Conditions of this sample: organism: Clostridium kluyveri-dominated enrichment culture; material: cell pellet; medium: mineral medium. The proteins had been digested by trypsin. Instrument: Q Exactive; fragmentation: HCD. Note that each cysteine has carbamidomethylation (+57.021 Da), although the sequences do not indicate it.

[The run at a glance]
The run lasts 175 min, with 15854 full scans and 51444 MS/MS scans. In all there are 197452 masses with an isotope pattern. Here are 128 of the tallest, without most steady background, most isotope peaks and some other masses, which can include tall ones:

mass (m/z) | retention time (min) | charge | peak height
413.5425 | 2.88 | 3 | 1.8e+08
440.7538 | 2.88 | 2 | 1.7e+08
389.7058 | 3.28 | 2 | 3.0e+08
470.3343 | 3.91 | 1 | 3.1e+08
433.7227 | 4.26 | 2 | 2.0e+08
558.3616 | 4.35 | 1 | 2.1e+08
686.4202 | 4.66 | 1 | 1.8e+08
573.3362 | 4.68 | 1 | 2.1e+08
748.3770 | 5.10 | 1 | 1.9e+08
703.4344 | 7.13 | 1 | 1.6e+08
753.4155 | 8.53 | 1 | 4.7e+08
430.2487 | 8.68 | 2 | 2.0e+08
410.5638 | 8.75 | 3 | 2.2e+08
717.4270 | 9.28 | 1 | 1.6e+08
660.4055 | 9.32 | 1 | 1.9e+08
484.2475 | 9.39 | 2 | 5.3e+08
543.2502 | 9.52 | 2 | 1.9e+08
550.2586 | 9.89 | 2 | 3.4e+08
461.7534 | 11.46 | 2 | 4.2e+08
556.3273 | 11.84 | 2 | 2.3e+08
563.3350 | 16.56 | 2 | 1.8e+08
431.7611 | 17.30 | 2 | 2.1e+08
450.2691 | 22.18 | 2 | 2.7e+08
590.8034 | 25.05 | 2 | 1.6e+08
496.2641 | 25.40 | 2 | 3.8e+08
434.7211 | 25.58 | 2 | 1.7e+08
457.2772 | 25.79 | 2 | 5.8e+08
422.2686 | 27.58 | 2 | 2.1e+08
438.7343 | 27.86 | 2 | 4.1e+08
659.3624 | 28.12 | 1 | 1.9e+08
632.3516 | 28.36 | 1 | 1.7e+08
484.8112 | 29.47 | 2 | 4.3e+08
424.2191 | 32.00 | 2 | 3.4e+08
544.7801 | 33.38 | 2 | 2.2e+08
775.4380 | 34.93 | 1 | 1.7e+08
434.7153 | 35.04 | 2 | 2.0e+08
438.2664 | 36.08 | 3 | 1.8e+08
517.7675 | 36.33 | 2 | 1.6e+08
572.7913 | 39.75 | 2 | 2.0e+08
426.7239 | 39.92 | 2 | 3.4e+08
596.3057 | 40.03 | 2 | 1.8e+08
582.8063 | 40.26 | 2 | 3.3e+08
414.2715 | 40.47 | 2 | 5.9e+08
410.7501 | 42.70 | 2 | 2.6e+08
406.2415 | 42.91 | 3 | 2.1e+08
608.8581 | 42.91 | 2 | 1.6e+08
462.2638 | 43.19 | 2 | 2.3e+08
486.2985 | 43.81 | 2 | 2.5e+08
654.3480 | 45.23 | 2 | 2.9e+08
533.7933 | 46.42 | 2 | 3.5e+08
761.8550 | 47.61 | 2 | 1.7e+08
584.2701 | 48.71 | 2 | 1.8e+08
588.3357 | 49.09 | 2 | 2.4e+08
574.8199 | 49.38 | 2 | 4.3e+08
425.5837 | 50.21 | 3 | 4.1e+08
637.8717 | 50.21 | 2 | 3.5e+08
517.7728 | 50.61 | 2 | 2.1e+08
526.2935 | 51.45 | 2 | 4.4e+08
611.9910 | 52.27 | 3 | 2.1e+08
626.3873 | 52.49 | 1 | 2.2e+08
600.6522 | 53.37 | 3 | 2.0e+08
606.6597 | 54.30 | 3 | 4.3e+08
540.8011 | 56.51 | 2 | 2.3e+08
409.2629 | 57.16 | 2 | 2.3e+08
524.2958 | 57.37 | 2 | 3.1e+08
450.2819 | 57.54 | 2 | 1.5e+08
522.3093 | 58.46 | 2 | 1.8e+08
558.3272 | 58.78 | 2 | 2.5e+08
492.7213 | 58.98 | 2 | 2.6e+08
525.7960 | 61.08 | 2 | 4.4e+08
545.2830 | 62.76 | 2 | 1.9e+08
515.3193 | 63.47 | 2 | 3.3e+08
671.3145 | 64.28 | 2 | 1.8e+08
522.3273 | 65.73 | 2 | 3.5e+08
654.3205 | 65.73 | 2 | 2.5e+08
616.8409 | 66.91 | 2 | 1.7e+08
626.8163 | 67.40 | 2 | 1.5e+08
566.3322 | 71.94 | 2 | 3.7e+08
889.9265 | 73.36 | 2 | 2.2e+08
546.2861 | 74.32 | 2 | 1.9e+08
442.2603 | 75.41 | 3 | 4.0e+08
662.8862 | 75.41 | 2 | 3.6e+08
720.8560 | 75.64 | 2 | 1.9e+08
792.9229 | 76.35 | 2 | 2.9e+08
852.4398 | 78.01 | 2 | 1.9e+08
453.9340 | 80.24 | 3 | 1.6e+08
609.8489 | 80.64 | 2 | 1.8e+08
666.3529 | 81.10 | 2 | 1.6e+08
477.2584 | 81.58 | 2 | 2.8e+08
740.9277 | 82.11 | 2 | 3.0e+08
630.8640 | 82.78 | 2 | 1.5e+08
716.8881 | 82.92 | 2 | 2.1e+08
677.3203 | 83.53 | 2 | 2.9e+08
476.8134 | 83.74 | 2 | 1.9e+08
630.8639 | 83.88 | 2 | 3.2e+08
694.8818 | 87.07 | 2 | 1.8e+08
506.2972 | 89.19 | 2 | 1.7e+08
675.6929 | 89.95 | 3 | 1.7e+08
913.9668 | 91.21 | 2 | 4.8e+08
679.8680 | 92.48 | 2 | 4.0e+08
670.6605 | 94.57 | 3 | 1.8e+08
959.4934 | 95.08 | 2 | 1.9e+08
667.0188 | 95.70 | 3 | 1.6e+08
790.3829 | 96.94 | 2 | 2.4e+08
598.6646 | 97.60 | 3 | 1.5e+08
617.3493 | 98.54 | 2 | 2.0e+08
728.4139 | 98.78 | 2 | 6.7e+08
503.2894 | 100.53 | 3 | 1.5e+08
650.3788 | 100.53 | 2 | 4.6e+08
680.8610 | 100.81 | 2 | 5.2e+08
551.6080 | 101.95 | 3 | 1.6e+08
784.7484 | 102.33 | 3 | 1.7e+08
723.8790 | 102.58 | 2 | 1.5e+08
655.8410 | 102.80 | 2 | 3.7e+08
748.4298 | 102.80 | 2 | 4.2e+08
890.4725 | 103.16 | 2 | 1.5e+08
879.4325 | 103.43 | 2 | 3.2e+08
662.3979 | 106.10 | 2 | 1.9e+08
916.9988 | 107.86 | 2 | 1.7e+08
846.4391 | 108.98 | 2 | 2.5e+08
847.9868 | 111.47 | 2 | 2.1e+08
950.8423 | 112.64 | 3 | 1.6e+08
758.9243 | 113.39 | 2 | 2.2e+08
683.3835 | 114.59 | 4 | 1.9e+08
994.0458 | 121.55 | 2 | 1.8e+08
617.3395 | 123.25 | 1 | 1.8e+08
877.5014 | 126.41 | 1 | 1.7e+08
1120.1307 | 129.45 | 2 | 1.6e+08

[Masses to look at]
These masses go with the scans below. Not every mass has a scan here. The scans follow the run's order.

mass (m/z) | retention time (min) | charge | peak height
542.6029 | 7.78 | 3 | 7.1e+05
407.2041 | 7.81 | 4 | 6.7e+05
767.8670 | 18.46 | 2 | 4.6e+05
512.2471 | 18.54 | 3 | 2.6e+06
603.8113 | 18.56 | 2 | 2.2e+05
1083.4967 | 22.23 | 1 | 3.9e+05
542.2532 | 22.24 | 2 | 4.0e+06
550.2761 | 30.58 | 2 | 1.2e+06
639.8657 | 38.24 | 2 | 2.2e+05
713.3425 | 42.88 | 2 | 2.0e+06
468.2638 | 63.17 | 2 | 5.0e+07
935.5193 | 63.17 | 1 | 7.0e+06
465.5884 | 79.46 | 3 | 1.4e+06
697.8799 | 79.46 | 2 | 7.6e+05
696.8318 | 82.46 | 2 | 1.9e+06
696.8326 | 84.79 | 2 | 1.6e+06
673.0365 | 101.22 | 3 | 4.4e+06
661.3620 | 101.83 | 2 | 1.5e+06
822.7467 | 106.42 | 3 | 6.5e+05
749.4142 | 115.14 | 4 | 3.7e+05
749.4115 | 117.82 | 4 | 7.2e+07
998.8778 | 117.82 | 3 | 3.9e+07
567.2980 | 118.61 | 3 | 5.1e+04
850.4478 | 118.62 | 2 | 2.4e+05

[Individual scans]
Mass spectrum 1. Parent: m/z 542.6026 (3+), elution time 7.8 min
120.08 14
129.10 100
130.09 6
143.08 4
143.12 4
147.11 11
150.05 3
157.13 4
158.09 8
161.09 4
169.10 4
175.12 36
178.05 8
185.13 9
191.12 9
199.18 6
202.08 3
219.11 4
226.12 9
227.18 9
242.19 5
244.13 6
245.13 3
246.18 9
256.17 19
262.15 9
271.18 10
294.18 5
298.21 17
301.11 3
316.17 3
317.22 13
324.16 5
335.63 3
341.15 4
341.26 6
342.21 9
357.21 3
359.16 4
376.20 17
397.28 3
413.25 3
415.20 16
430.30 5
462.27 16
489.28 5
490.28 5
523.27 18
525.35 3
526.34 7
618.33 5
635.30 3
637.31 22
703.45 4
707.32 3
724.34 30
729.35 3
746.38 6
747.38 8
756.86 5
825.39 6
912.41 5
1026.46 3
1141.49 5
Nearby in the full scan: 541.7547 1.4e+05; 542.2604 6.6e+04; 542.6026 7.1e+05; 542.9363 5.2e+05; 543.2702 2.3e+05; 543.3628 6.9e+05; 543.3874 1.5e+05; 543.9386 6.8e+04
Call: LKDKDNSTSNFNSR
Confidence in the match: 0.99
Labelled peaks:
175.12: y1
262.15: y2
376.20: y3
523.27: y4
637.31: y5
724.34: y6
825.39: y7
912.41: y8
1026.46: y9
1141.49: y10
635.30: y11^2+
756.86: y13^2+
242.19: b2
357.21: b3
158.09: y1-NH3
245.13: y2-NH3
359.16: y3-NH3
707.32: y6-NH3
120.08: F immonium

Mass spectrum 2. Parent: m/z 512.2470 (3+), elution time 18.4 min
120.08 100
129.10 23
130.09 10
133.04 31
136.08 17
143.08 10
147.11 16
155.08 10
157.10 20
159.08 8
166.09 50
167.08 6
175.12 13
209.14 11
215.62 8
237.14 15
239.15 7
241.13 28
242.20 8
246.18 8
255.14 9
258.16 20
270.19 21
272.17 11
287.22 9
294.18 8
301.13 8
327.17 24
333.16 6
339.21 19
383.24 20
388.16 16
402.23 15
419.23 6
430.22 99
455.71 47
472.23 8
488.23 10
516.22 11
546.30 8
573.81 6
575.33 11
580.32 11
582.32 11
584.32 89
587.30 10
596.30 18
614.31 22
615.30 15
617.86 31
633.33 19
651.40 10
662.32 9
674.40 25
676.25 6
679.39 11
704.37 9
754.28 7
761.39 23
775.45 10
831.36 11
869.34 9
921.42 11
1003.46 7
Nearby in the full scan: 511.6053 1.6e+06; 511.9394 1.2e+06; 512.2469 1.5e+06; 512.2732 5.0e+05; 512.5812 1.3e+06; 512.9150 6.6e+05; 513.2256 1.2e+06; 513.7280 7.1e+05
Call: RICPSCGASYHVK
Confidence in the match: 0.99
Labelled peaks:
147.11: y1
246.18: y2
383.24: y3
546.30: y4
633.33: y5
704.37: y6
761.39: y7
921.42: y8
270.19: b2
430.22: b3
215.62: b3^2+
614.31: b5
831.36: b7
129.10: y1-H2O
130.09: y1-NH3
596.30: b5-H2O
242.20: a2
402.23: a3
388.16: SYH internal
133.04: C(cam) immonium
136.08: Y immonium

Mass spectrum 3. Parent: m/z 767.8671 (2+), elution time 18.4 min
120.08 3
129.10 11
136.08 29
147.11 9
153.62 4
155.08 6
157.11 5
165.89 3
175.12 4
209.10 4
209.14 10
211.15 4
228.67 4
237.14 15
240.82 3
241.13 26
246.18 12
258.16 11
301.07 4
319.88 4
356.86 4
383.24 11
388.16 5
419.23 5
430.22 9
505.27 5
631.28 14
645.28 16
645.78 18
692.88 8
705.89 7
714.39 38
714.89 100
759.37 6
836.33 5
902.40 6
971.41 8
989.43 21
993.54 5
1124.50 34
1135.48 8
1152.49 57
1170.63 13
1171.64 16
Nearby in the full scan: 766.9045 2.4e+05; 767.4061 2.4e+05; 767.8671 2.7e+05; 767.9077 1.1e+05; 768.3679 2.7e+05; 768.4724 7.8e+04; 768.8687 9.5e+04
The same neutral mass as scan 2, in a different charge state and at about the same time. Recurring here: scan 2's b3, y1, y2 and y3.
Call: RICPSCGASYHVK
Confidence in the match: 0.99
Labelled peaks:
147.11: y1
246.18: y2
383.24: y3
430.22: b3
902.40: b8
989.43: b9
1152.49: b10
645.28: b11^2+
129.10: y1-H2O
971.41: b9-H2O
1135.48: b10-NH3
1124.50: a10
388.16: SYH internal
136.08: Y immonium
645.78: b11^2+ isotope

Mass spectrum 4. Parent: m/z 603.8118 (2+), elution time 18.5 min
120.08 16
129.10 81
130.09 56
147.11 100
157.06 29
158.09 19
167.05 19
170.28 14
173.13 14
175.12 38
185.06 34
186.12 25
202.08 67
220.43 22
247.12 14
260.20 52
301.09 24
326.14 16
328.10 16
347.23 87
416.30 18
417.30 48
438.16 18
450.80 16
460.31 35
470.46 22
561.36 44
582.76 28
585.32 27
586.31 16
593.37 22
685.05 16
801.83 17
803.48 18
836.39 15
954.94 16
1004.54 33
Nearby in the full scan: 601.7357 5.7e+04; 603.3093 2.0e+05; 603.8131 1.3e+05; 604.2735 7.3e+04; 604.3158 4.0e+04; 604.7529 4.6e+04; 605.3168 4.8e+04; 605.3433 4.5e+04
Call: SNSNNQTISLK at M+1
Confidence in the match: 0.99
Labelled peaks:
147.11: y1
260.20: y2
347.23: y3
460.31: y4
561.36: y5
1004.54: y9
202.08: b2
129.10: y1-H2O
130.09: y1-NH3
185.06: b2-NH3

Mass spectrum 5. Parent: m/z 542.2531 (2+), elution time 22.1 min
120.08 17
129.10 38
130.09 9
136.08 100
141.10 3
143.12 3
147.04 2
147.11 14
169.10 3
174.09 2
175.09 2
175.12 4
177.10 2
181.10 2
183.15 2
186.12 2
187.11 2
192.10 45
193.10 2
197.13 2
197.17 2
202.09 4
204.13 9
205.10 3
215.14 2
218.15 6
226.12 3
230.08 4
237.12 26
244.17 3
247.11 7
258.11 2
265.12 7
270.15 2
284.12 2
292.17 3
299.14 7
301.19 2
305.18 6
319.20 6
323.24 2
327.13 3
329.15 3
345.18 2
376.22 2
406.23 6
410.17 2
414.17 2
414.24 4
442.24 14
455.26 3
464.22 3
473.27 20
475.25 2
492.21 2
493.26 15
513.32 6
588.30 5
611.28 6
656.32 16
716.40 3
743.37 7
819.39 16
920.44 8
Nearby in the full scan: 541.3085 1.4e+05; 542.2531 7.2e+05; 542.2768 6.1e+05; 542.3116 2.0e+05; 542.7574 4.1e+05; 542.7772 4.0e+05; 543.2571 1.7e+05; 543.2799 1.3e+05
Call: YTYYSSTAK
Confidence in the match: 0.99
Labelled peaks:
147.11: y1
218.15: y2
319.20: y3
406.23: y4
493.26: y5
656.32: y6
819.39: y7
920.44: y8
265.12: b2
129.10: y1-H2O
130.09: y1-NH3
301.19: y3-H2O
475.25: y5-H2O
247.11: b2-H2O
410.17: b3-H2O
237.12: a2
299.14: YY-CO internal
327.13: YY internal
414.17: YYS internal
136.08: Y immonium

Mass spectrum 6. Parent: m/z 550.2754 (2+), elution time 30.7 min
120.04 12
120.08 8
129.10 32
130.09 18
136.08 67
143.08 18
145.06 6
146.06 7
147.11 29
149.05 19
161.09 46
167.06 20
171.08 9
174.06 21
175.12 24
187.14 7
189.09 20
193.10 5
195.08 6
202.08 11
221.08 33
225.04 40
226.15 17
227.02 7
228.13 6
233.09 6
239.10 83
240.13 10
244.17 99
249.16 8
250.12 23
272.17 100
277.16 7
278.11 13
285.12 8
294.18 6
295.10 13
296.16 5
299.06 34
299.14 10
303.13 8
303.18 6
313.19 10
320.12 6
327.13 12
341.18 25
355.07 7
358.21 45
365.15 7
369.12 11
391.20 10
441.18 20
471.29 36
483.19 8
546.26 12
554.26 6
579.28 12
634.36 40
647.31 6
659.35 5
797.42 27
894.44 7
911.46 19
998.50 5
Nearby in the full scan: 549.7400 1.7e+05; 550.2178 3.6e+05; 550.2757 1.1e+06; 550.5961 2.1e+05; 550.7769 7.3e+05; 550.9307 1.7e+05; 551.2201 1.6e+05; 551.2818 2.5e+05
Call: TSNYYINPK
Confidence in the match: 0.99
Labelled peaks:
147.11: y1
244.17: y2
358.21: y3
471.29: y4
634.36: y5
797.42: y6
911.46: y7
998.50: y8
189.09: b2
303.13: b3
129.10: y1-H2O
130.09: y1-NH3
226.15: y2-H2O
341.18: y3-NH3
894.44: y7-NH3
171.08: b2-H2O
285.12: b3-H2O
161.09: a2
202.08: SN internal
228.13: IN internal
249.16: YI-CO internal
250.12: NY-CO internal
277.16: YI internal
278.11: NY internal
299.14: YY-CO internal
327.13: YY internal
365.15: SNY internal
391.20: YIN internal
441.18: NYY internal
554.26: NYYI internal
136.08: Y immonium

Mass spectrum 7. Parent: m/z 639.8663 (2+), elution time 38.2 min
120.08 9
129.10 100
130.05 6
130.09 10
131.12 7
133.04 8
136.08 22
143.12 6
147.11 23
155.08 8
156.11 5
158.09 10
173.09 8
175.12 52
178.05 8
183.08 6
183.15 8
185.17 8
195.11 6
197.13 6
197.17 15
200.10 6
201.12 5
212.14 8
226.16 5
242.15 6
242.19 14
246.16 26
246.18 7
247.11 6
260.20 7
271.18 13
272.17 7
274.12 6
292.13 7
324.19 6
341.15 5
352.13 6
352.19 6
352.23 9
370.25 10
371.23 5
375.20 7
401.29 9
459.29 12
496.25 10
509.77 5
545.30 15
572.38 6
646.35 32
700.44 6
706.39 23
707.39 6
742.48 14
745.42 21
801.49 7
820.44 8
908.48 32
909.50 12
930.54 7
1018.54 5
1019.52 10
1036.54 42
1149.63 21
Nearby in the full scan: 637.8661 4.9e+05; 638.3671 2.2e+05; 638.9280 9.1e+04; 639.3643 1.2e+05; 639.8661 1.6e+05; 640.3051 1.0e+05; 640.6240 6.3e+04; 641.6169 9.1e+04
Call: KIQYVTGIEAR at M+1
Confidence in the match: 0.99
Labelled peaks:
175.12: y1
246.16: y2
375.20: y3
545.30: y5
646.35: y6
745.42: y7
908.48: y8
1036.54: y9
1149.63: y10
242.19: b2
370.25: b3
158.09: y1-NH3
1018.54: y9-H2O
1019.52: y9-NH3
509.77: y9-H2O^2+
352.23: b3-H2O
201.12: VT internal
242.15: IQ internal
292.13: QY internal
371.23: VTGI internal
136.08: Y immonium

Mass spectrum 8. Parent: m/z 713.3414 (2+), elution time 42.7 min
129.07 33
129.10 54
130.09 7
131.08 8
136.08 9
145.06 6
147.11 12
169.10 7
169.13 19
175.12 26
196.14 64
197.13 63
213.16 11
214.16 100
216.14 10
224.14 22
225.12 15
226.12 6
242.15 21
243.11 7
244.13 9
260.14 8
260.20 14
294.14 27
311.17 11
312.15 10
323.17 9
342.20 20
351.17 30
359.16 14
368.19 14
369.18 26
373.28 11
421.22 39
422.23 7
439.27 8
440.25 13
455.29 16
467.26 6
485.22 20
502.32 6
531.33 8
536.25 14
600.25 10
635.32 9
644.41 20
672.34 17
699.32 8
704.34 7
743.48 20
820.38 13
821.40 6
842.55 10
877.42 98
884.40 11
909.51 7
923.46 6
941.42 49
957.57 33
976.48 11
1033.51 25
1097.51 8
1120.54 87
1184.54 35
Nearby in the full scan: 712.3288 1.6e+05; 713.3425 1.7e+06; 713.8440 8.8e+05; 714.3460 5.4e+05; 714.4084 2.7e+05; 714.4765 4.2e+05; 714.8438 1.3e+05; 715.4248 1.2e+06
Call: QISGVGGQVDYM[Oxidation]R
Confidence in the match: 0.99
Labelled peaks:
175.12: y1
485.22: y3
600.25: y4
699.32: y5
884.40: y7
941.42: y8
1097.51: y10
1184.54: y11
242.15: b2
421.22: y3-CH4SO
536.25: y4-CH4SO
635.32: y5-CH4SO
877.42: y8-CH4SO
976.48: y9-CH4SO
1033.51: y10-CH4SO
1120.54: y11-CH4SO
224.14: b2-H2O
225.12: b2-NH3
311.17: b3-H2O
312.15: b3-NH3
368.19: b4-H2O
369.18: b4-NH3
467.26: b5-H2O
923.46: b10-H2O
214.16: a2
704.34: precursor-H2O^2+
226.12: SGV-H2O internal
243.11: GGQ internal
244.13: SGV internal
136.08: Y immonium

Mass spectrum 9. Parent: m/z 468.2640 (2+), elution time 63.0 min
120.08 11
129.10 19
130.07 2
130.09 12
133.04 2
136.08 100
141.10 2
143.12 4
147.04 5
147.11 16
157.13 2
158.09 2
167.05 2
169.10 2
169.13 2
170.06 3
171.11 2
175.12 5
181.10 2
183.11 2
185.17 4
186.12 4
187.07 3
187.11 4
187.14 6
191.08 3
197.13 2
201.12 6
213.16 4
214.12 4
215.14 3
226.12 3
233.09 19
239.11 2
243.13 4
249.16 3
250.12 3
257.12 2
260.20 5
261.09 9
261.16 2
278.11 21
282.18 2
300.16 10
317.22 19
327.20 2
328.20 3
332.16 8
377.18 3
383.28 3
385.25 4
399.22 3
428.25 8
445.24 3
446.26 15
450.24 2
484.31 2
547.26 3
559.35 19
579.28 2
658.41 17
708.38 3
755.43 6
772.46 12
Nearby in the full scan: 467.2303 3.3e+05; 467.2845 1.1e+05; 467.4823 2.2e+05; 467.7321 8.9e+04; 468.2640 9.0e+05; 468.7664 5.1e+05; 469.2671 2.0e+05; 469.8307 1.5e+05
Call: YNVLEGLK
Confidence in the match: 0.99
Labelled peaks:
147.11: y1
260.20: y2
317.22: y3
446.26: y4
559.35: y5
658.41: y6
772.46: y7
278.11: b2
377.18: b3
129.10: y1-H2O
130.09: y1-NH3
428.25: y4-H2O
755.43: y7-NH3
261.09: b2-NH3
250.12: a2
143.12: GL-CO internal
171.11: GL internal
185.17: VL-CO internal
186.12: NV-CO internal
187.07: EG internal
213.16: VL internal
214.12: NV internal
215.14: LE-CO internal
243.13: LE internal
300.16: LEG internal
327.20: NVL internal
399.22: VLEG internal
136.08: Y immonium

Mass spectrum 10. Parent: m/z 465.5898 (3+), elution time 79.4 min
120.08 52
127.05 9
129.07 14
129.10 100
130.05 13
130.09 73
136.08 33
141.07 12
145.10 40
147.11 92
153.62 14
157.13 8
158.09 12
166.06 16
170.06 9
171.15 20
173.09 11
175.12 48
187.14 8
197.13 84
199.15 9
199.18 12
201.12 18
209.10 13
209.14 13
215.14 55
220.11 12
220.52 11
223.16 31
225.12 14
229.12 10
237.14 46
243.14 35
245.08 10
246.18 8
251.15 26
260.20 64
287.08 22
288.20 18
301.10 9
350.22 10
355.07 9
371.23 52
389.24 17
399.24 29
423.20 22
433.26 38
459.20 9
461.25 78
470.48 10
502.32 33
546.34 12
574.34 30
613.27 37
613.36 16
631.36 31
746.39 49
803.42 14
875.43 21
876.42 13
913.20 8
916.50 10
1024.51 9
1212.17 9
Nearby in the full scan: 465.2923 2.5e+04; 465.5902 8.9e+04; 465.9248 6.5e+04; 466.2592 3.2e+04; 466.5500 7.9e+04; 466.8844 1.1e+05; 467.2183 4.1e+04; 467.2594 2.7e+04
Call: ELVHLGDELELK
Confidence in the match: 0.99
Labelled peaks:
147.11: y1
260.20: y2
389.24: y3
502.32: y4
631.36: y5
746.39: y6
803.42: y7
916.50: y8
243.14: b2
129.10: y1-H2O
130.09: y1-NH3
371.23: y3-H2O
613.36: y5-H2O
225.12: b2-H2O
461.25: b4-H2O
574.34: b5-H2O
875.43: b8-H2O
215.14: a2
209.14: VH-CO internal
223.16: HL-CO internal
237.14: VH internal
245.08: DE internal
251.15: HL internal
350.22: LVH internal
423.20: HLGD internal

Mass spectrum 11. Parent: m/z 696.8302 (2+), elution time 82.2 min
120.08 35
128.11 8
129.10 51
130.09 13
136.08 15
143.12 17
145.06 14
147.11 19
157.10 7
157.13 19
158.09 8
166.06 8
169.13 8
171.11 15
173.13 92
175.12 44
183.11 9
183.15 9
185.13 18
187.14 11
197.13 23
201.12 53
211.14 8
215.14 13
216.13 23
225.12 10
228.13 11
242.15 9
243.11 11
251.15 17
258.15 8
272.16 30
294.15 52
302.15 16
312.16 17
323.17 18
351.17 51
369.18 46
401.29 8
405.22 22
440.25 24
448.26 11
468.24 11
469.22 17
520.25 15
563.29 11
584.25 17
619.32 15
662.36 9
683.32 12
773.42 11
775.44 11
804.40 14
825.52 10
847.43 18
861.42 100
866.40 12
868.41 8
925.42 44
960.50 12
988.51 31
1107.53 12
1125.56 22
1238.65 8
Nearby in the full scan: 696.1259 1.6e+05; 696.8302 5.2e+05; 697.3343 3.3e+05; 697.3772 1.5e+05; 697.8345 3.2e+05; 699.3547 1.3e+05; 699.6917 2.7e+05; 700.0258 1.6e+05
Call: [Gln->pyro-Glu]-QISGVGGQVDYMR
Confidence in the match: 0.99
Labelled peaks:
175.12: y1
469.22: y3
584.25: y4
683.32: y5
868.41: y7
925.42: y8
225.12: b2
312.16: b3
369.18: b4
468.24: b5
158.09: y1-NH3
294.15: b3-H2O
351.17: b4-H2O
197.13: a2
440.25: a5
243.11: GGQ internal
258.15: ISG internal
136.08: Y immonium

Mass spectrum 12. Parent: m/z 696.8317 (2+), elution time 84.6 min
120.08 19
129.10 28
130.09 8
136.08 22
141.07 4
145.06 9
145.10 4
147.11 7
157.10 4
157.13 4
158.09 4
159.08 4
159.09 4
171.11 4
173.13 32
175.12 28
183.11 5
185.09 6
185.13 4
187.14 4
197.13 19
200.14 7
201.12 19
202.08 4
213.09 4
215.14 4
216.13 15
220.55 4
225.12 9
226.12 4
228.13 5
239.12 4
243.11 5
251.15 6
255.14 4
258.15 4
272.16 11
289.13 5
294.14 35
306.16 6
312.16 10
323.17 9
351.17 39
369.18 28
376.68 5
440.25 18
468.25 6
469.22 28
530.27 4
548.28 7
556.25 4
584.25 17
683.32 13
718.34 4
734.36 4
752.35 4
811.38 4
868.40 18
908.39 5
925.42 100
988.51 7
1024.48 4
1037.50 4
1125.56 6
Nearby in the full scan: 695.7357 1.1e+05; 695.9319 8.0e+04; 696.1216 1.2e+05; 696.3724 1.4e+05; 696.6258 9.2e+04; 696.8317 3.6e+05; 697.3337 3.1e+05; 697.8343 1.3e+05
Same precursor as scan 11, but 2 min later. The peaks in common include that scan's b4, b5, y1, y3, y4, y5, y7 and y8.
Call: [Gln->pyro-Glu]-QISGVGGQVDYMR
Confidence in the match: 0.99
Labelled peaks:
175.12: y1
306.16: y2
469.22: y3
584.25: y4
683.32: y5
811.38: y6
868.40: y7
925.42: y8
1024.48: y9
225.12: b2
312.16: b3
369.18: b4
468.25: b5
158.09: y1-NH3
289.13: y2-NH3
908.39: y8-NH3
294.14: b3-H2O
351.17: b4-H2O
197.13: a2
440.25: a5
129.10: GV-CO internal
145.06: SG internal
157.10: GV internal
173.13: IS-CO internal
183.11: IS-H2O internal
200.14: QV-CO internal
201.12: IS internal
228.13: QV internal
243.11: GGQ internal
258.15: ISG internal
136.08: Y immonium

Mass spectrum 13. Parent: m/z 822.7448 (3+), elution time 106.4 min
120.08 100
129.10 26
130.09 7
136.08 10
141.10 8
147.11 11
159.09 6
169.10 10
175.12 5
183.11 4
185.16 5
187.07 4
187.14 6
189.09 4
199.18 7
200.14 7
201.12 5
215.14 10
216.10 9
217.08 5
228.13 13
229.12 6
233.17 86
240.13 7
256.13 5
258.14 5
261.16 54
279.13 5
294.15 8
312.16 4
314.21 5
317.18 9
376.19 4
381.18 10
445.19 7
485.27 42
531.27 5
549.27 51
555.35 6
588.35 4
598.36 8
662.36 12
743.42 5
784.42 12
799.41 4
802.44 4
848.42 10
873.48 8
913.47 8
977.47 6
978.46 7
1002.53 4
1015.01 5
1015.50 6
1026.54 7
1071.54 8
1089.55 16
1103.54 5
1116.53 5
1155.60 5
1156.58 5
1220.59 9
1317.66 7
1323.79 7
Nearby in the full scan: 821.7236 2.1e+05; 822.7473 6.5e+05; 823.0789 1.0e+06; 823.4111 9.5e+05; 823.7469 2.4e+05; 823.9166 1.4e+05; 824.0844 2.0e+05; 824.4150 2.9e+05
Call: FLLNTNWTEKELEGELPASM[Oxidation]K
Confidence in the match: 0.90
Labelled peaks:
147.11: y1
294.15: y2
381.18: y3
549.27: y5
662.36: y6
848.42: y8
977.47: y9
1103.54: y19^2+
261.16: b2
129.10: y1-H2O
130.09: y1-NH3
317.18: y3-CH4SO
485.27: y5-CH4SO
598.36: y6-CH4SO
913.47: y9-CH4SO
1026.54: y10-CH4SO
1155.60: y11-CH4SO
1071.54: y19-CH4SO^2+
233.17: a2
141.10: PA-CO internal
169.10: PA internal
187.07: EG internal
200.14: LN-CO internal
216.10: NT internal
228.13: LN internal
240.13: EK-H2O internal
256.13: PAS internal
258.14: EK internal
120.08: F immonium
159.09: W immonium

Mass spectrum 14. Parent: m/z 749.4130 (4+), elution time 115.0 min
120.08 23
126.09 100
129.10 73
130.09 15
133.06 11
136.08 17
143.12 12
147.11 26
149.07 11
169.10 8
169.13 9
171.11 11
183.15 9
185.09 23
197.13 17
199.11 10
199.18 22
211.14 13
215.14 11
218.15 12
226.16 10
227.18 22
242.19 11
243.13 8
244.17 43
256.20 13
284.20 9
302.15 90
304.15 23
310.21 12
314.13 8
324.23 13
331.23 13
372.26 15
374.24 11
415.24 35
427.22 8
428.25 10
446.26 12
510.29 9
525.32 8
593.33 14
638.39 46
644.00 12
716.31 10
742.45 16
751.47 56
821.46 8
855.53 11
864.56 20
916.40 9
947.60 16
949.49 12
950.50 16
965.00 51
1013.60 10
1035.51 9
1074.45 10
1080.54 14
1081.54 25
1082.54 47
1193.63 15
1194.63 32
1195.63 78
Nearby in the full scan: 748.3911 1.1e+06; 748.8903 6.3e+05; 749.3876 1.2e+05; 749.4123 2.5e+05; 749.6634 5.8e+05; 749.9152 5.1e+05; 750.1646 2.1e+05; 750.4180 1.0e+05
Call: KLDAPILLTTPDTLSSDAESAIEQLKPK
Confidence in the match: 0.90
Labelled peaks:
147.11: y1
244.17: y2
372.26: y3
742.45: y6
855.53: y7
1013.60: y9
965.00: y18^2+
242.19: b2
428.25: b4
638.39: b6
751.47: b7
864.56: b8
129.10: y1-H2O
130.09: y1-NH3
226.16: y2-H2O
947.60: b9-H2O
525.32: b10-NH3^2+
314.13: TPD internal
324.23: PIL internal
427.22: PDTL internal

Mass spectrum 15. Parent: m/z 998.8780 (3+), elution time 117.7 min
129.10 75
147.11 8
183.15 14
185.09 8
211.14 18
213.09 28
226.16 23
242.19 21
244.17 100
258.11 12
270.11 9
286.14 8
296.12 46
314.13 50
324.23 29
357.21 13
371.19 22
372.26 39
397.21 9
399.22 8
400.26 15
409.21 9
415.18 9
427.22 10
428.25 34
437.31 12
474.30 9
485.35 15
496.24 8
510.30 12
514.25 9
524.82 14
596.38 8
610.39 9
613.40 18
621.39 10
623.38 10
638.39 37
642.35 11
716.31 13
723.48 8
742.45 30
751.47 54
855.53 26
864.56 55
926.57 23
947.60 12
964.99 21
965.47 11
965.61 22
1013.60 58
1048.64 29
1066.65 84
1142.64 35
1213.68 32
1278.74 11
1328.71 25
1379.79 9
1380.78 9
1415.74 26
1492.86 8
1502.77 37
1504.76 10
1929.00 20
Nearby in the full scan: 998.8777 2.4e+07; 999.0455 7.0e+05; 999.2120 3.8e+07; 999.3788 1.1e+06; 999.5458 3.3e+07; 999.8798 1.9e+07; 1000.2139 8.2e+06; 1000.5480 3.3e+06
Same neutral mass as scan 14, in a different charge state, but 3 min later. Shared peaks include that scan's b8, y1, y2, y3, y6, y7, y9 and y18^2+.
Call: KLDAPILLTTPDTLSSDAESAIEQLKPK
Confidence in the match: 0.99
Labelled peaks:
147.11: y1
244.17: y2
372.26: y3
485.35: y4
613.40: y5
742.45: y6
855.53: y7
926.57: y8
1013.60: y9
1142.64: y10
1213.68: y11
1328.71: y12
1415.74: y13
1502.77: y14
1929.00: y18
964.99: y18^2+
242.19: b2
357.21: b3
428.25: b4
638.39: b6
751.47: b7
864.56: b8
965.61: b9
1066.65: b10
1278.74: b12
1379.79: b13
1492.86: b14
129.10: y1-H2O
226.16: y2-H2O
596.38: y5-NH3
947.60: b9-H2O
474.30: b9-H2O^2+
1048.64: b10-H2O
524.82: b10-H2O^2+
400.26: a4
610.39: a6
723.48: a7
183.15: PI-CO internal
185.09: PD-CO internal
211.14: PI internal
213.09: PD internal
258.11: EQ internal
296.12: TPD-H2O internal
314.13: TPD internal
324.23: PIL internal
371.19: IEQ internal
415.18: TTPD internal
427.22: PDTL internal
437.31: PILL internal
514.25: PDTLS internal

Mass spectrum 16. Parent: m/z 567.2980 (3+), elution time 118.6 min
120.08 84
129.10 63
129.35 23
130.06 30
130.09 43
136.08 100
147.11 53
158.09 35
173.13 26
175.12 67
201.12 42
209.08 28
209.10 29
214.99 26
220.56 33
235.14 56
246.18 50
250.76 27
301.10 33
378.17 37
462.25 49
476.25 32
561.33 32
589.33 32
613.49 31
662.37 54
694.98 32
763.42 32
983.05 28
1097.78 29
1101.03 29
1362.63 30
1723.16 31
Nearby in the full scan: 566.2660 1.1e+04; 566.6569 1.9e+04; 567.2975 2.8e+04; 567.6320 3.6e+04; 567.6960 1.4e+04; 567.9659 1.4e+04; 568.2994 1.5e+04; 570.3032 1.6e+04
Call: VYDLFDAITTVSEVK
Confidence in the match: 0.99
Labelled peaks:
147.11: y1
246.18: y2
462.25: y4
561.33: y5
662.37: y6
763.42: y7
378.17: b3
129.10: y1-H2O
130.09: y1-NH3
235.14: a2
173.13: TV-CO internal
201.12: TV internal
120.08: F immonium
136.08: Y immonium

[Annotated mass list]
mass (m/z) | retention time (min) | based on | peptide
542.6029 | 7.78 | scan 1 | LKDKDNSTSNFNSR
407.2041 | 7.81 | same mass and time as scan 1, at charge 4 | LKDKDNSTSNFNSR
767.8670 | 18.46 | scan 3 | RICPSCGASYHVK
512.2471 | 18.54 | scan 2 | RICPSCGASYHVK
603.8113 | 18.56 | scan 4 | SNSNNQTISLK at M+1
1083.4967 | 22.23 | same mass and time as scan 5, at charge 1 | YTYYSSTAK
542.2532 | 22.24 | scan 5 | YTYYSSTAK
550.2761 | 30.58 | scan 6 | TSNYYINPK
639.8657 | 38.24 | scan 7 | KIQYVTGIEAR at M+1
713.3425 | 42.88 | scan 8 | QISGVGGQVDYM[Oxidation]R
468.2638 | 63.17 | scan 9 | YNVLEGLK
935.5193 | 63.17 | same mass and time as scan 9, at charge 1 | YNVLEGLK
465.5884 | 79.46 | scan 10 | ELVHLGDELELK
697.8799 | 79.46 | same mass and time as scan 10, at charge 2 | ELVHLGDELELK
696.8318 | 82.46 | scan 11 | [Gln->pyro-Glu]-QISGVGGQVDYMR
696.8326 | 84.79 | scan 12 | [Gln->pyro-Glu]-QISGVGGQVDYMR
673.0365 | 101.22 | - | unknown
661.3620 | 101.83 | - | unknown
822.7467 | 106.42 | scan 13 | FLLNTNWTEKELEGELPASM[Oxidation]K
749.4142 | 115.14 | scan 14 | KLDAPILLTTPDTLSSDAESAIEQLKPK
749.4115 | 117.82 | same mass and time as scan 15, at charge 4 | KLDAPILLTTPDTLSSDAESAIEQLKPK
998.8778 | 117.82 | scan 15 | KLDAPILLTTPDTLSSDAESAIEQLKPK
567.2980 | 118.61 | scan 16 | VYDLFDAITTVSEVK
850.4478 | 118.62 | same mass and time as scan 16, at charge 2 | VYDLFDAITTVSEVK